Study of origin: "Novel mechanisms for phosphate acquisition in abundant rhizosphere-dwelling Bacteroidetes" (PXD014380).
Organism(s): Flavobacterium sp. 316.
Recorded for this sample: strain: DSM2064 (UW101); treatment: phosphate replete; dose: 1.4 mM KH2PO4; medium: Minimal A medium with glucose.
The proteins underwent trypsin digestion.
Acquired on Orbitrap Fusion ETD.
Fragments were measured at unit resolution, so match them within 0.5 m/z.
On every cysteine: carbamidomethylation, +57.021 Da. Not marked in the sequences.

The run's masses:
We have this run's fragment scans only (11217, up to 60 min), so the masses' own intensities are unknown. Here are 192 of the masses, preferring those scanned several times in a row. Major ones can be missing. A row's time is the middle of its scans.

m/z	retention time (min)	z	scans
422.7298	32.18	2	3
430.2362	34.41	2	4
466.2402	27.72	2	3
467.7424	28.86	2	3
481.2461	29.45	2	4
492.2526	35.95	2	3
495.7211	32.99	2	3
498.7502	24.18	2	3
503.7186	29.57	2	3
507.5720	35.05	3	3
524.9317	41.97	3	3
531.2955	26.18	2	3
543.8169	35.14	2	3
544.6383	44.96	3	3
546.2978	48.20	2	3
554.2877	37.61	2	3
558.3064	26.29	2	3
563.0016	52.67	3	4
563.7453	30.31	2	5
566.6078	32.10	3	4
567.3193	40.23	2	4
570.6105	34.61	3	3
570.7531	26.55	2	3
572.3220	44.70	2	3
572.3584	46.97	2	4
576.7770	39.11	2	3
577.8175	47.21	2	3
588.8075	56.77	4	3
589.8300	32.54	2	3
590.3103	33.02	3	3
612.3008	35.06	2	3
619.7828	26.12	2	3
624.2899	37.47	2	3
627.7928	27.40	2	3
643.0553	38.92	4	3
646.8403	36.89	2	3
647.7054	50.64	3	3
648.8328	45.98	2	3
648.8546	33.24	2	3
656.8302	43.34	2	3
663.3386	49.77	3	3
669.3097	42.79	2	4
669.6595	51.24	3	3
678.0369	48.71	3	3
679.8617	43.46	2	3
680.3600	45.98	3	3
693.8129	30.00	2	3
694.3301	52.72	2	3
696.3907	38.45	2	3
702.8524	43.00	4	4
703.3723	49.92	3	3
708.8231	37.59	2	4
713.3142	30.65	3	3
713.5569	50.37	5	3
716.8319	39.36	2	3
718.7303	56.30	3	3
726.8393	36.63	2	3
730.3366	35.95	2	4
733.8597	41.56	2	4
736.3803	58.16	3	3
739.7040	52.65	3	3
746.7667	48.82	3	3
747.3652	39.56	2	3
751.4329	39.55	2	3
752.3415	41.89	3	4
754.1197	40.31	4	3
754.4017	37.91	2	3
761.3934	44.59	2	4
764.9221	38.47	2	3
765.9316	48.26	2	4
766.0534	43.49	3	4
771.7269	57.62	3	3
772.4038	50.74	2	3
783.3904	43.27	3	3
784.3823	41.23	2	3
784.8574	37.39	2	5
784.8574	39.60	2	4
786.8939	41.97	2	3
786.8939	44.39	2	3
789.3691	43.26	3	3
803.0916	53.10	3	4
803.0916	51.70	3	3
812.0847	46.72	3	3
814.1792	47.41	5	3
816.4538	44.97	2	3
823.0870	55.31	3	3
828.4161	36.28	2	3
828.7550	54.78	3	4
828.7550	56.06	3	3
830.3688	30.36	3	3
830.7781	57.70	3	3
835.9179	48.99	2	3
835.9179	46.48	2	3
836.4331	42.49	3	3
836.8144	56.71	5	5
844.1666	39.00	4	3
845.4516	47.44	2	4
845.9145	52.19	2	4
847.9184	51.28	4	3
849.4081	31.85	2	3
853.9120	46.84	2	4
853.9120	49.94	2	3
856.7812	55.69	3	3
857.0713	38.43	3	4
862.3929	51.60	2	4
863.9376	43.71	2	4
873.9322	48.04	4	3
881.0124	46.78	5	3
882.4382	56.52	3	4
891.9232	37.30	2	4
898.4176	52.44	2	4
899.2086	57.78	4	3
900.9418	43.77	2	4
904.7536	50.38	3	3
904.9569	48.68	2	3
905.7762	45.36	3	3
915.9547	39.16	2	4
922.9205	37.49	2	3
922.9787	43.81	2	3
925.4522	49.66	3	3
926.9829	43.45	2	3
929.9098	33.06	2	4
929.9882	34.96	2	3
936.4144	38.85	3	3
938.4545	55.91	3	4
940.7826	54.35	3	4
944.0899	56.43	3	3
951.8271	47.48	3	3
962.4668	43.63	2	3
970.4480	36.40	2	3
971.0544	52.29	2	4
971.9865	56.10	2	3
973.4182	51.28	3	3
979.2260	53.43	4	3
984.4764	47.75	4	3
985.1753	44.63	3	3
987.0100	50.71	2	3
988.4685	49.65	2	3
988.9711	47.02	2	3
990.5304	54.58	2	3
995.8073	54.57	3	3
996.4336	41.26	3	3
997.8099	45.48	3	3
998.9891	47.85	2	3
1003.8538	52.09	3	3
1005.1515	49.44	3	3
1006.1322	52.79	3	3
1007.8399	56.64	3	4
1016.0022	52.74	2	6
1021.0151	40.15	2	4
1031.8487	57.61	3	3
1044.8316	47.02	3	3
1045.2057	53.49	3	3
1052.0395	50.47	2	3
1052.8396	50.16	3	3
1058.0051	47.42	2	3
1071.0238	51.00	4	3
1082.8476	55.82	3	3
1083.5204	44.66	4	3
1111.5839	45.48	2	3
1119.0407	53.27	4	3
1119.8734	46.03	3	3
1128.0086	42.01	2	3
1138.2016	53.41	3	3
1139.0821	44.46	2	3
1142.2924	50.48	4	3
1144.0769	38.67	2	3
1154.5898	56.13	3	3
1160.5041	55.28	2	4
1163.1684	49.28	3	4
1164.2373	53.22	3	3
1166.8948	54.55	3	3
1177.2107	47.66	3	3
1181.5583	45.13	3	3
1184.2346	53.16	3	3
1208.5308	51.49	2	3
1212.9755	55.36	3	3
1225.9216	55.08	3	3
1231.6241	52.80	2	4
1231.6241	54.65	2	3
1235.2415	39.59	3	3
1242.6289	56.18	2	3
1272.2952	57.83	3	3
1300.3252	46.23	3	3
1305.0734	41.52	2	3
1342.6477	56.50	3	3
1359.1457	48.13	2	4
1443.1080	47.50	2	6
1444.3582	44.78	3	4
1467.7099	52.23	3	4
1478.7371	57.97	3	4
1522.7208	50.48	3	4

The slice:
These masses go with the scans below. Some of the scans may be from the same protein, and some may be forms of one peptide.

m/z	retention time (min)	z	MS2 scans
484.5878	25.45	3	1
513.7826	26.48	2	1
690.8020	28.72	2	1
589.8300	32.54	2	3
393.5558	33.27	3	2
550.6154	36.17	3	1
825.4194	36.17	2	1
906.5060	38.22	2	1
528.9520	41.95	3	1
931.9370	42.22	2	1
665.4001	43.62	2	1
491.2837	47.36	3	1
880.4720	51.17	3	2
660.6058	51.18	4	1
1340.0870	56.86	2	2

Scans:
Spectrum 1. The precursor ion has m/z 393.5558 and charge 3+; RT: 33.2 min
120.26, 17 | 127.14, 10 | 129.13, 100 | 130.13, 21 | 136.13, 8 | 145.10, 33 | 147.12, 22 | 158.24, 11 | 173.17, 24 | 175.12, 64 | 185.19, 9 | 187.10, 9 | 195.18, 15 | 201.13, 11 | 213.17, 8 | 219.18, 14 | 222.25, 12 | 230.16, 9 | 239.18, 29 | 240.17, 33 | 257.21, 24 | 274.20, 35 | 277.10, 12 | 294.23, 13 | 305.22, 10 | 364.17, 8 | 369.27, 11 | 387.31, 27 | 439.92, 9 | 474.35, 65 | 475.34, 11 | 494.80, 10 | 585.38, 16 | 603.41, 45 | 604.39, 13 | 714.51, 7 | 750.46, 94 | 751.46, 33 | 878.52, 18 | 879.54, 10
Annotated peaks:
y1 +R: 175.12
y2 +V: 274.20
y3 +L: 387.31
y4 +S: 474.35
y5 +E: 603.41
y6 +F: 750.46
y7 +K: 878.52
y7^2: 439.92
b2 +AT: 173.17
y2-NH3: 257.21
y3-H2O: 369.27
y5-H2O: 585.38
a2: 145.10
Imm-F: 120.26
y4 isotope: 475.34
y5 isotope: 604.39
y6 isotope: 751.46
y7 isotope: 879.54
Likeliest peptide: ATQKFESLVR
Estimated confidence: 0.99
Alternative assignments: none found
Source protein: Type II and III secretion system protein (BWK62_14115, A0A246G7L3, Flavobacterium columnare)

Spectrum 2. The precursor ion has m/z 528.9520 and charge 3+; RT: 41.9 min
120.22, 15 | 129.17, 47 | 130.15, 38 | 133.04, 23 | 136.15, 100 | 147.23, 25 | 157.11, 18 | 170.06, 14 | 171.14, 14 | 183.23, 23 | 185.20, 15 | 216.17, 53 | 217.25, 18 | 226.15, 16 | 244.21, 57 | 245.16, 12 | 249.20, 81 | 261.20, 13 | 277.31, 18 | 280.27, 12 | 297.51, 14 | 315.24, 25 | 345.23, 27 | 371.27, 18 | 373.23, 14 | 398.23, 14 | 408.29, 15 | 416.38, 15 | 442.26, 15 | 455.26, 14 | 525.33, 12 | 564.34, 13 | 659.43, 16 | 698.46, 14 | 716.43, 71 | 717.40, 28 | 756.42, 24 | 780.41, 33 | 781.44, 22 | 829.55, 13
Annotated peaks:
y1 +K: 147.23
y2 +P: 244.21
y3 +T: 345.23
y4 +A: 416.38
y7 +GSV: 659.43
y8 +G: 716.43
y9 +L: 829.55
b2 +TN: 216.17
b3 +V: 315.24
b5 +PI: 525.33
b7 +CA: 756.42
y1-H2O: 129.17
y8-H2O: 698.46
y8 isotope: 717.40
Likeliest peptide: TNVPICALGGSVATPK
Estimated confidence: 0.99
Alternative assignments: none found
Source protein: Carboxypeptidase Q (NU08_3908, A0A444VUU4, Flavobacterium anhuiense)

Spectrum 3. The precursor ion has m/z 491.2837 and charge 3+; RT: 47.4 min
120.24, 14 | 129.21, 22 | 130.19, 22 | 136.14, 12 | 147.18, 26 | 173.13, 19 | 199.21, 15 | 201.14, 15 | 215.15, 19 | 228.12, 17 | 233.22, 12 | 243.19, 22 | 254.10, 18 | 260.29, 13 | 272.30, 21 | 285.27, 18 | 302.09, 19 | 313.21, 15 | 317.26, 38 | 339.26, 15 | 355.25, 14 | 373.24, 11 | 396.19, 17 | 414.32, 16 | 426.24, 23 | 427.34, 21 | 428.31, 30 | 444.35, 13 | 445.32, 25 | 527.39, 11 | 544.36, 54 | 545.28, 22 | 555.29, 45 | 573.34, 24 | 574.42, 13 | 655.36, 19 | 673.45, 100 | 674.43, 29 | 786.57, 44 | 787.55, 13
Annotated peaks:
y1 +K: 147.18
y2 +I: 260.29
y3 +G: 317.26
y4 +Q: 445.32
y5 +V: 544.36
y6 +E: 673.45
y7 +I: 786.57
b3 +TGL: 272.30
b4 +T: 373.24
b5 +A: 444.35
b6 +E: 573.34
y2-NH3: 243.19
y4-NH3: 428.31
y5-NH3: 527.39
b4-H2O: 355.25
b5-H2O: 426.24
b6-H2O: 555.29
y5 isotope: 545.28
y6 isotope: 674.43
y7 isotope: 787.55
Likeliest peptide: TGLTAEIIEVQGIK
Estimated confidence: 0.99
Alternative assignments: none found
Source protein: Carboxypeptidase Q (NU08_3908, A0A444VUU4, Flavobacterium anhuiense)

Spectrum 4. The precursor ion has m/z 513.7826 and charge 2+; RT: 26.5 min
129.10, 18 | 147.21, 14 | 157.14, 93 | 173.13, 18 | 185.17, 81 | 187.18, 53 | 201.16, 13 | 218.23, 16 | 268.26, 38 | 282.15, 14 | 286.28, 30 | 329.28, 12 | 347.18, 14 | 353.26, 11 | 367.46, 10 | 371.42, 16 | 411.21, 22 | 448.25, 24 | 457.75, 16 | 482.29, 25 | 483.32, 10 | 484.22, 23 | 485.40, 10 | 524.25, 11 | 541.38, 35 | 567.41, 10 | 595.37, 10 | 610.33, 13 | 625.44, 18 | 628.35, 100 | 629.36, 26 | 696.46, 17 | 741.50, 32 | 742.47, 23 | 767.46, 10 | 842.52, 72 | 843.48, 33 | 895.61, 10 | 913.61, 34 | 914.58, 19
Annotated peaks:
y1 +K: 147.21
y2 +A: 218.23
y3 +E: 347.18
y4 +H: 484.22
y5 +G: 541.38
y6 +S: 628.35
y7 +I: 741.50
y8 +T: 842.52
y9 +A: 913.61
b2 +IA: 185.17
b3 +T: 286.28
y1-H2O: 129.10
y2-NH3: 201.16
y3-H2O: 329.28
y6-H2O: 610.33
b3-H2O: 268.26
a2: 157.14
y7^2 or a4: 371.42
y6 isotope: 629.36
y8 isotope: 843.48
y9 isotope: 914.58
Likeliest peptide: IATISGHEAK
Estimated confidence: 0.99
Alternative assignments: none found
Source protein: Type II and III secretion system protein (BWK62_14115, A0A246G7L3, Flavobacterium columnare)

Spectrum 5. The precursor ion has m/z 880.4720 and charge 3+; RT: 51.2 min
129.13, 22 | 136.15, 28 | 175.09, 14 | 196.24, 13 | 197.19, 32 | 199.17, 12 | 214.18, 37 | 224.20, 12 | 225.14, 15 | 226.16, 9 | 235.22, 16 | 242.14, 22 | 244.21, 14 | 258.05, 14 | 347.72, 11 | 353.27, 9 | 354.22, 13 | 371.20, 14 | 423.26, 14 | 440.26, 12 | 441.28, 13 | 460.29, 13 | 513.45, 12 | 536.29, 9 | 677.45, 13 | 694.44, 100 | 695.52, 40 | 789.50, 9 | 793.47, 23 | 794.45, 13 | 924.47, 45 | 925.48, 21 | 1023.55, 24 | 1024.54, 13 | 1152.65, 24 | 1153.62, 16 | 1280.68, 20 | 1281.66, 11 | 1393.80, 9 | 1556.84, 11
Annotated peaks:
y1 +R: 175.09
y3 +WV: 460.29
y5 +PH: 694.44
y5^2: 347.72
y6 +V: 793.47
y7 +M: 924.47
y8 +V: 1023.55
y9 +E: 1152.65
y10 +Q: 1280.68
y11 +L: 1393.80
y12 +Y: 1556.84
b2 +QL: 242.14
b3 +E: 371.20
b20^3: 789.50
y5-NH3: 677.45
b2-H2O: 224.20
b2-NH3: 225.14
b3-H2O: 353.27
b3-NH3: 354.22
b4-H2O: 440.26
b4-NH3: 441.28
a2: 214.18
Imm-Y: 136.15
y5 isotope: 695.52
y6 isotope: 794.45
y7 isotope: 925.48
y8 isotope: 1024.54
y9 isotope: 1153.62
y10 isotope: 1281.66
Likeliest peptide: QLESLGLDKVYLQEVMVPHWVR
Estimated confidence: 0.99
Alternative assignments: none found
Source protein: Carboxypeptidase Q (NU08_3908, A0A444VUU4, Flavobacterium anhuiense)

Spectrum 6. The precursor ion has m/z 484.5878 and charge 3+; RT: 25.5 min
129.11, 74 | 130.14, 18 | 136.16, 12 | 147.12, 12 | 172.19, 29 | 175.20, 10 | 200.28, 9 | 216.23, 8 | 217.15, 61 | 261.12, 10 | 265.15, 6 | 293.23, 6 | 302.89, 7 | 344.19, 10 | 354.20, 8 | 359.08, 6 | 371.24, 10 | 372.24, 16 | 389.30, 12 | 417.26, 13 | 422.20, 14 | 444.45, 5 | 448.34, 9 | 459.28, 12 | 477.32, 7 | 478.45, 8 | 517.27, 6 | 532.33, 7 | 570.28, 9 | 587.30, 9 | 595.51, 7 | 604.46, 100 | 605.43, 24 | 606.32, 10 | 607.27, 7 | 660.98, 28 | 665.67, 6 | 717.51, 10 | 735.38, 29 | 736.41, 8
Annotated peaks: none made
Likeliest peptide: no confident match

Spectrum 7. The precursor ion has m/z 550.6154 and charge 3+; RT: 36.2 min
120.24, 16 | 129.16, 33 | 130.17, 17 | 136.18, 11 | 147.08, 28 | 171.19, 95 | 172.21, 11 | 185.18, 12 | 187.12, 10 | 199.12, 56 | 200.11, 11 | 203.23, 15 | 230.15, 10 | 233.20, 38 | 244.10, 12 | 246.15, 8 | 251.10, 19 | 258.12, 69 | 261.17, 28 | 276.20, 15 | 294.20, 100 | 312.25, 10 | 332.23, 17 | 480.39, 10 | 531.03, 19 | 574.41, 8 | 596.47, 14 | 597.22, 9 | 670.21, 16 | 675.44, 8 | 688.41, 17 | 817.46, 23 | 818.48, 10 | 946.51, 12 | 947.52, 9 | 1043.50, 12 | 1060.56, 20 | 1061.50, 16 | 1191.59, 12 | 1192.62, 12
Annotated peaks:
y1 +K: 147.08
y4 +GGA: 332.23
y7 +GGK: 574.41
y9 +EN: 817.46
y10 +E: 946.51
y11 +N: 1060.56
y11^2: 531.03
y12 +M: 1191.59
y12^2: 596.47
y13^2 +F: 670.21
b2 +VV: 199.12
b3 +L: 312.25
y1-H2O: 129.16
y3-NH3: 258.12
y11-NH3: 1043.50
b3-H2O: 294.20
a2: 171.19
b4^2 or y8^3: 230.15
y8 or b13^2: 688.41
Imm-F: 120.24
y9 isotope: 818.48
y10 isotope: 947.52
y11 isotope: 1061.50
Likeliest peptide: VVLFMNEENGGKGGAK
Estimated confidence: 0.99
Alternative assignments: none found
Source protein: Carboxypeptidase Q (NU08_3908, A0A444VUU4, Flavobacterium anhuiense)

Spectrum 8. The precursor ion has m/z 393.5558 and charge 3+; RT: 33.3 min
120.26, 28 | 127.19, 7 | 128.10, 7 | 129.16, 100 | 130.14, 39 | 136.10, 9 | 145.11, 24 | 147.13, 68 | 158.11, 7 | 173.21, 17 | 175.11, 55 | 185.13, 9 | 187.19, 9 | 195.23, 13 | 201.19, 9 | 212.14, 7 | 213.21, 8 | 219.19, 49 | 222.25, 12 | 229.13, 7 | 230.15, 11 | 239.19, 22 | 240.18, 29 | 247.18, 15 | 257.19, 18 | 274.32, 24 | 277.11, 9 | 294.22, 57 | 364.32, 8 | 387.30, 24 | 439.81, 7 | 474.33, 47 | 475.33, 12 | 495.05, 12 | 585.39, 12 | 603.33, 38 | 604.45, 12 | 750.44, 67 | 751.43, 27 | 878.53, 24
The same precursor as scan 1 and at about the same time. Recurring here: scan 1's y1, y2, y3, y4, y5, y6, y7 and y7^2.
Annotated peaks:
y1 +R: 175.11
y2 +V: 274.32
y3 +L: 387.30
y4 +S: 474.33
y5 +E: 603.33
y6 +F: 750.44
y7 +K: 878.53
y7^2: 439.81
b2 +AT: 173.21
y1-NH3: 158.11
y2-NH3: 257.19
y5-H2O: 585.39
y8-H2O^2: 495.05
a2: 145.11
y4 isotope: 475.33
y5 isotope: 604.45
y6 isotope: 751.43
Likeliest peptide: ATQKFESLVR
Estimated confidence: 0.99
Alternative assignments: none found
Source protein: Type II and III secretion system protein (BWK62_14115, A0A246G7L3, Flavobacterium columnare)

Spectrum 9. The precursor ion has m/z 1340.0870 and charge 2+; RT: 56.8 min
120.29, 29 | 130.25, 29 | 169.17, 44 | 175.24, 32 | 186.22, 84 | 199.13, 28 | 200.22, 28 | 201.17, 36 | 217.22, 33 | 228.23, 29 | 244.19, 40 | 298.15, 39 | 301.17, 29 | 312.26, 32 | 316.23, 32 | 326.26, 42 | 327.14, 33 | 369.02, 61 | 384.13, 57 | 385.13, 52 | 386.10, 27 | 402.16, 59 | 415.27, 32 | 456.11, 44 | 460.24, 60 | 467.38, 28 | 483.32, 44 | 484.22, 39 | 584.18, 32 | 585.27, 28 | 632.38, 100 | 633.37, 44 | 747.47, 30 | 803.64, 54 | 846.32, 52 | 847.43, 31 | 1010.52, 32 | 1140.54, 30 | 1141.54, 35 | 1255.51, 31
Annotated peaks:
y1 +R: 175.24
y3 +WV: 460.24
y5 +GD: 632.38
y6 +D: 747.47
y7 +V: 846.32
y9 +MY: 1140.54
y10 +D: 1255.51
b2 +NA: 186.22
b3 +D: 301.17
b4 +T: 402.16
b2-NH3: 169.17
b4-H2O: 384.13
b5-H2O: 483.32
Imm-F: 120.29
y5 isotope: 633.37
y7 isotope: 847.43
Likeliest peptide: NADTVFDFDTQGIDMYVDGDWVR
Estimated confidence: 0.90
Alternative assignments: none found
Source protein: Cytosol non-specific dipeptidase (pepD, A0AAC9D0H5, Flavobacterium anhuiense)

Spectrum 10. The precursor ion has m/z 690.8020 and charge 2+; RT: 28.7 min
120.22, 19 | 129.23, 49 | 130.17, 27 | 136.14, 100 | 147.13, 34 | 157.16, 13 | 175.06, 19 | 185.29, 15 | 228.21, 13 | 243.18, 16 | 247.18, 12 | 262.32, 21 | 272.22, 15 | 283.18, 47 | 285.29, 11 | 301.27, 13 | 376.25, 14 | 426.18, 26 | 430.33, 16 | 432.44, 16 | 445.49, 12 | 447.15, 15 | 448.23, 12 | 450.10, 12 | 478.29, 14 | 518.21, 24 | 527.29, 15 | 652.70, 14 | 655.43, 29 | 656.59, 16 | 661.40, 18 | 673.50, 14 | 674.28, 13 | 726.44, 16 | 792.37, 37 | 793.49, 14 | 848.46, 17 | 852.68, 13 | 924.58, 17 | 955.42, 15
Annotated peaks:
y1 +K: 147.13
y2 +D: 262.32
y3 +N: 376.25
y4 +A: 447.15
y5 +A: 518.21
y6 +H: 655.43
y7 +H: 792.37
y8 +Y: 955.42
y8^2: 478.29
b3 +YFD: 426.18
b5 +YH: 726.44
y1-H2O: 129.23
a2: 283.18
Imm-F: 120.22
y6 isotope: 656.59
y7 isotope: 793.49
Likeliest peptide: YFDYHHAANDK
Estimated confidence: 0.99
Alternative assignments: none found
Source protein: Carboxypeptidase Q (NU08_3908, A0A444VUU4, Flavobacterium anhuiense)

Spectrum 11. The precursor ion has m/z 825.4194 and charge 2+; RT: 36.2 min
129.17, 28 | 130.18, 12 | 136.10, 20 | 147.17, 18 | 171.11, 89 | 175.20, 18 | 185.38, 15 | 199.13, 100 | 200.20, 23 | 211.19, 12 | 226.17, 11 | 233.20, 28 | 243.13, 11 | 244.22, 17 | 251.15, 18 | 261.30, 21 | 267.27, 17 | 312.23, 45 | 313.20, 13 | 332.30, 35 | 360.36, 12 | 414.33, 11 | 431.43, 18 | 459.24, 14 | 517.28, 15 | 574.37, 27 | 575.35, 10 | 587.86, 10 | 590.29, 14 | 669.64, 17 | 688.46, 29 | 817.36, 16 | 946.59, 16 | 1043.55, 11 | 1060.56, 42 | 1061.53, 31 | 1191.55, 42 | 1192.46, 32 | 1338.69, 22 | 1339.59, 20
Same neutral mass as scan 7, at another charge and at about the same time. Shared peaks include scan 7's b2, b3, y1, y4, y7, y10, y11 and y12.
Annotated peaks:
y1 +K: 147.17
y4 +GGA: 332.30
y6 +GK: 517.28
y7 +G: 574.37
y8 +N: 688.46
y10 +EE: 946.59
y11 +N: 1060.56
y12 +M: 1191.55
y13 +F: 1338.69
b2 +VV: 199.13
b3 +L: 312.23
b4 +F: 459.24
b5 +M: 590.29
y1-H2O: 129.17
y11-NH3: 1043.55
a2: 171.11
a4: 431.43
y7 isotope: 575.35
y11 isotope: 1061.53
y12 isotope: 1192.46
y13 isotope: 1339.59
Likeliest peptide: VVLFMNEENGGKGGAK
Estimated confidence: 0.99
Alternative assignments: none found
Source protein: Carboxypeptidase Q (NU08_3908, A0A444VUU4, Flavobacterium anhuiense)

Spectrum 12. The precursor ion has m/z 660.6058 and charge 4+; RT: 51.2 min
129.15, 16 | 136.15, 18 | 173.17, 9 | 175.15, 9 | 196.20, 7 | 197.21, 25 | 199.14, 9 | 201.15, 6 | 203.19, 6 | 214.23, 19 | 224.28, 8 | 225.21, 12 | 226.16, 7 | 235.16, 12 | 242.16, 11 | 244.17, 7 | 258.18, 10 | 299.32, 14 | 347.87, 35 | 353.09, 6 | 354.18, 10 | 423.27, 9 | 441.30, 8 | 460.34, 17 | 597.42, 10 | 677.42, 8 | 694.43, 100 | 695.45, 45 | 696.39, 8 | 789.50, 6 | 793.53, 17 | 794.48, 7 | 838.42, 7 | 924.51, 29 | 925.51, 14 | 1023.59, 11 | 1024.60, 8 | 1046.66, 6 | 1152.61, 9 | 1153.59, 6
The same neutral mass as scan 5, in a different charge state and at about the same time. Shared peaks include scan 5's y1, y3, y5, y5^2, y6, y7, y8 and y9.
Annotated peaks:
y1 +R: 175.15
y3 +WV: 460.34
y4 +H: 597.42
y4^2: 299.32
y5 +P: 694.43
y5^2: 347.87
y6 +V: 793.53
y7 +M: 924.51
y8 +V: 1023.59
y9 +E: 1152.61
b2 +QL: 242.16
b20^3: 789.50
y5-NH3: 677.42
b2-H2O: 224.28
b2-NH3: 225.21
b3-NH3: 354.18
b4-NH3: 441.30
b8-H2O: 838.42
a2: 214.23
Imm-Y: 136.15
y5 isotope: 695.45
y6 isotope: 794.48
y7 isotope: 925.51
y8 isotope: 1024.60
y9 isotope: 1153.59
Likeliest peptide: QLESLGLDKVYLQEVMVPHWVR
Estimated confidence: 0.90
Alternative assignments: none found
Source protein: Carboxypeptidase Q (NU08_3908, A0A444VUU4, Flavobacterium anhuiense)

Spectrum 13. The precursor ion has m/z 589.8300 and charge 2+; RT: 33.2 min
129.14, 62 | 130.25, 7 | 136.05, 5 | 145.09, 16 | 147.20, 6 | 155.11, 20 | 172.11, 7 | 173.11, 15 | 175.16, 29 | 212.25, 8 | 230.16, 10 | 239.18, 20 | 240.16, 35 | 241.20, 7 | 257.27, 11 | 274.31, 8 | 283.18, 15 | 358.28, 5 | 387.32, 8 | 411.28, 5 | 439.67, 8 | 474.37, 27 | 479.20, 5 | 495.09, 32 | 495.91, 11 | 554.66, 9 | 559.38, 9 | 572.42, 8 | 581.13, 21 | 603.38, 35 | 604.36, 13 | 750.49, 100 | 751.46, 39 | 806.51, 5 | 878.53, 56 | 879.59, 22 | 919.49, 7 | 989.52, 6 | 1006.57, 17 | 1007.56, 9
Same neutral mass as scan 1, in a different charge state and at about the same time. Shared peaks include scan 1's y1, y2, y3, y4, y5, y6, y7 and y7^2.
Annotated peaks:
y1 +R: 175.16
y2 +V: 274.31
y3 +L: 387.32
y4 +S: 474.37
y5 +E: 603.38
y6 +F: 750.49
y7 +K: 878.53
y7^2: 439.67
y8 +Q: 1006.57
y9^2 +T: 554.66
b2 +AT: 173.11
y2-NH3: 257.27
y8-NH3: 989.52
b2-H2O: 155.11
b3-H2O: 283.18
b4-H2O: 411.28
b5-NH3: 559.38
a2: 145.09
precursor-H2O^2: 581.13
y5 isotope: 604.36
y6 isotope: 751.46
y7 isotope: 879.59
y8 isotope: 1007.56
Likeliest peptide: ATQKFESLVR
Estimated confidence: 0.99
Alternative assignments: none found
Source protein: Type II and III secretion system protein (BWK62_14115, A0A246G7L3, Flavobacterium columnare)

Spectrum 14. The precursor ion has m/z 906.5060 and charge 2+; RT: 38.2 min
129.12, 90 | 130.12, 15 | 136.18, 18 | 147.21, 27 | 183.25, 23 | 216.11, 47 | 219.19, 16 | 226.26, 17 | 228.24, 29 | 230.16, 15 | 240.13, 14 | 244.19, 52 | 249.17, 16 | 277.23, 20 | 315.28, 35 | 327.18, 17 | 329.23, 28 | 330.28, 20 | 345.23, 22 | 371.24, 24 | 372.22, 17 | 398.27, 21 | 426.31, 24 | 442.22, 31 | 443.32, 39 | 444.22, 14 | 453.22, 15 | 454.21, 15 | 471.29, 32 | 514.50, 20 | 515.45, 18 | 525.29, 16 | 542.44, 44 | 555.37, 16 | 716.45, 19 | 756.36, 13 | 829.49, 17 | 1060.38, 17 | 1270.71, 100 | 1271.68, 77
Against scan 2, this peptide measures about 227.16 Da heavier. Shared peaks include scan 2's y1, y2, y3, y8 and y9. Shifted by that mass: scan 2's b2 to 443.32 (b4 here), b3 to 542.44 (b5 here).
Annotated peaks:
y1 +K: 147.21
y2 +P: 244.19
y3 +T: 345.23
y8: 716.45
y9 +L: 829.49
y13: 1270.71
b2 +VK: 228.24
b3 +T: 329.23
b4 +N: 443.32
b5 +V: 542.44
y1-H2O: 129.12
y2-H2O: 226.26
y3-H2O: 327.18
y4-H2O: 398.27
b4-NH3: 426.31
b5-NH3: 525.29
b4 isotope: 444.22
y13 isotope: 1271.68
Likeliest peptide: VKTNVPICALGGSVATPK
Estimated confidence: 0.99
Alternative assignments: none found
Source protein: Carboxypeptidase Q (NU08_3908, A0A444VUU4, Flavobacterium anhuiense)

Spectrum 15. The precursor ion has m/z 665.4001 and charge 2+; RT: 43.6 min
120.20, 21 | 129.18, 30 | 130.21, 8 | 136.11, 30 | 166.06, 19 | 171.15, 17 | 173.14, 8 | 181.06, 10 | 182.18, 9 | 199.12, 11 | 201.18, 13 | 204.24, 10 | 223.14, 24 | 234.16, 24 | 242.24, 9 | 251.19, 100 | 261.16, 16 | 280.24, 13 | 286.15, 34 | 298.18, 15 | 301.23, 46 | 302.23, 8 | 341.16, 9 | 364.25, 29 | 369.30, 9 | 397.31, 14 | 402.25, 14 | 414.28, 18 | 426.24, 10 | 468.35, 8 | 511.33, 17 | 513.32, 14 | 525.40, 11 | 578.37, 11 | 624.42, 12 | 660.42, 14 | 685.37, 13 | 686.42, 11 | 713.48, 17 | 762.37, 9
Annotated peaks:
y5: 578.37
b2 +LH: 251.19
b3 +I: 364.25
b4 +F: 511.33
b5 +I: 624.42
a2: 223.14
Imm-F: 120.20
Imm-Y: 136.11
Likeliest peptide: LHIFIKPTVVY
Estimated confidence: 0.99
Alternative assignments: none found
Source protein: Type II and III secretion system protein (BWK62_14115, A0A246G7L3, Flavobacterium columnare)

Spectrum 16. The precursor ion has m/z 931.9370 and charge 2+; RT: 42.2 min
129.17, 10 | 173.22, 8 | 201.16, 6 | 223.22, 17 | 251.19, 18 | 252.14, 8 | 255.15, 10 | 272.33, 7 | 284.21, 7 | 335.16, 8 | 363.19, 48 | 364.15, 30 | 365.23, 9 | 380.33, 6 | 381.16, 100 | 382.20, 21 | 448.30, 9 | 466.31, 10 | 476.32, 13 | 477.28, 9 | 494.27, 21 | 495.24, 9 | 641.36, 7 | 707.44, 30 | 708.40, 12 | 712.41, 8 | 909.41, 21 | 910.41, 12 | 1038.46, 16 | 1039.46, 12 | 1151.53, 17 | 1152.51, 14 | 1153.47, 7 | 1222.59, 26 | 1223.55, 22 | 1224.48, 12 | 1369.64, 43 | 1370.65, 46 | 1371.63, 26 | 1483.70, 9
Annotated peaks:
y2 +PR: 272.33
y7: 707.44
y9 +SD: 909.41
y10 +E: 1038.46
y11 +L: 1151.53
y12 +A: 1222.59
y13 +F: 1369.64
b3 +ENH: 381.16
b4 +I: 494.27
b5 +F: 641.36
b6 +A: 712.41
y2-NH3: 255.15
b3-H2O: 363.19
b4-H2O: 476.32
a4: 466.31
b3 isotope: 382.20
b4 isotope: 495.24
y7 isotope: 708.40
y9 isotope: 910.41
y10 isotope: 1039.46
y11 isotope: 1152.51
y12 isotope: 1223.55
y13 isotope: 1370.65
Likeliest peptide: ENHIFALESDSGGFSPR
Estimated confidence: 0.99
Alternative assignments: none found
Source protein: Carboxypeptidase Q (NU08_3908, A0A444VUU4, Flavobacterium anhuiense)

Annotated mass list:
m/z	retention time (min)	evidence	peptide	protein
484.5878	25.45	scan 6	unassigned	-
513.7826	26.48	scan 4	IATISGHEAK	Type II and III secretion system protein (A0A246G7L3)
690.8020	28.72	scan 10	YFDYHHAANDK	Carboxypeptidase Q (A0A444VUU4)
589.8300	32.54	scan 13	ATQKFESLVR	Type II and III secretion system protein (A0A246G7L3)
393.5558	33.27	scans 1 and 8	ATQKFESLVR	Type II and III secretion system protein (A0A246G7L3)
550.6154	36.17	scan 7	VVLFMNEENGGKGGAK	Carboxypeptidase Q (A0A444VUU4)
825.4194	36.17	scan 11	VVLFMNEENGGKGGAK	Carboxypeptidase Q (A0A444VUU4)
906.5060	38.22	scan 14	VKTNVPICALGGSVATPK	Carboxypeptidase Q (A0A444VUU4)
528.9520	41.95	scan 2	TNVPICALGGSVATPK	Carboxypeptidase Q (A0A444VUU4)
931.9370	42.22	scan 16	ENHIFALESDSGGFSPR	Carboxypeptidase Q (A0A444VUU4)
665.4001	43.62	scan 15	LHIFIKPTVVY	Type II and III secretion system protein (A0A246G7L3)
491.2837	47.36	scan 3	TGLTAEIIEVQGIK	Carboxypeptidase Q (A0A444VUU4)
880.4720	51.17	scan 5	QLESLGLDKVYLQEVMVPHWVR	Carboxypeptidase Q (A0A444VUU4)
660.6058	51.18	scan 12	QLESLGLDKVYLQEVMVPHWVR	Carboxypeptidase Q (A0A444VUU4)
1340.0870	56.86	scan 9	NADTVFDFDTQGIDMYVDGDWVR	pepD

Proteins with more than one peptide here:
- Scans 1, 4, 8, 13 and 15: 3 peptides of Type II and III secretion system protein (BWK62_14115, A0A246G7L3, Flavobacterium columnare). These scans cover residues 490-499, 575-584 and 633-643 of its 643 residues.
- Scans 2, 3, 5, 7, 10, 11, 12, 14 and 16: 7 peptides of Carboxypeptidase Q (NU08_3908, A0A444VUU4, Flavobacterium anhuiense). These scans cover residues 71-92, 105-136, 320-335, 345-361 and 419-429 of its 463 residues.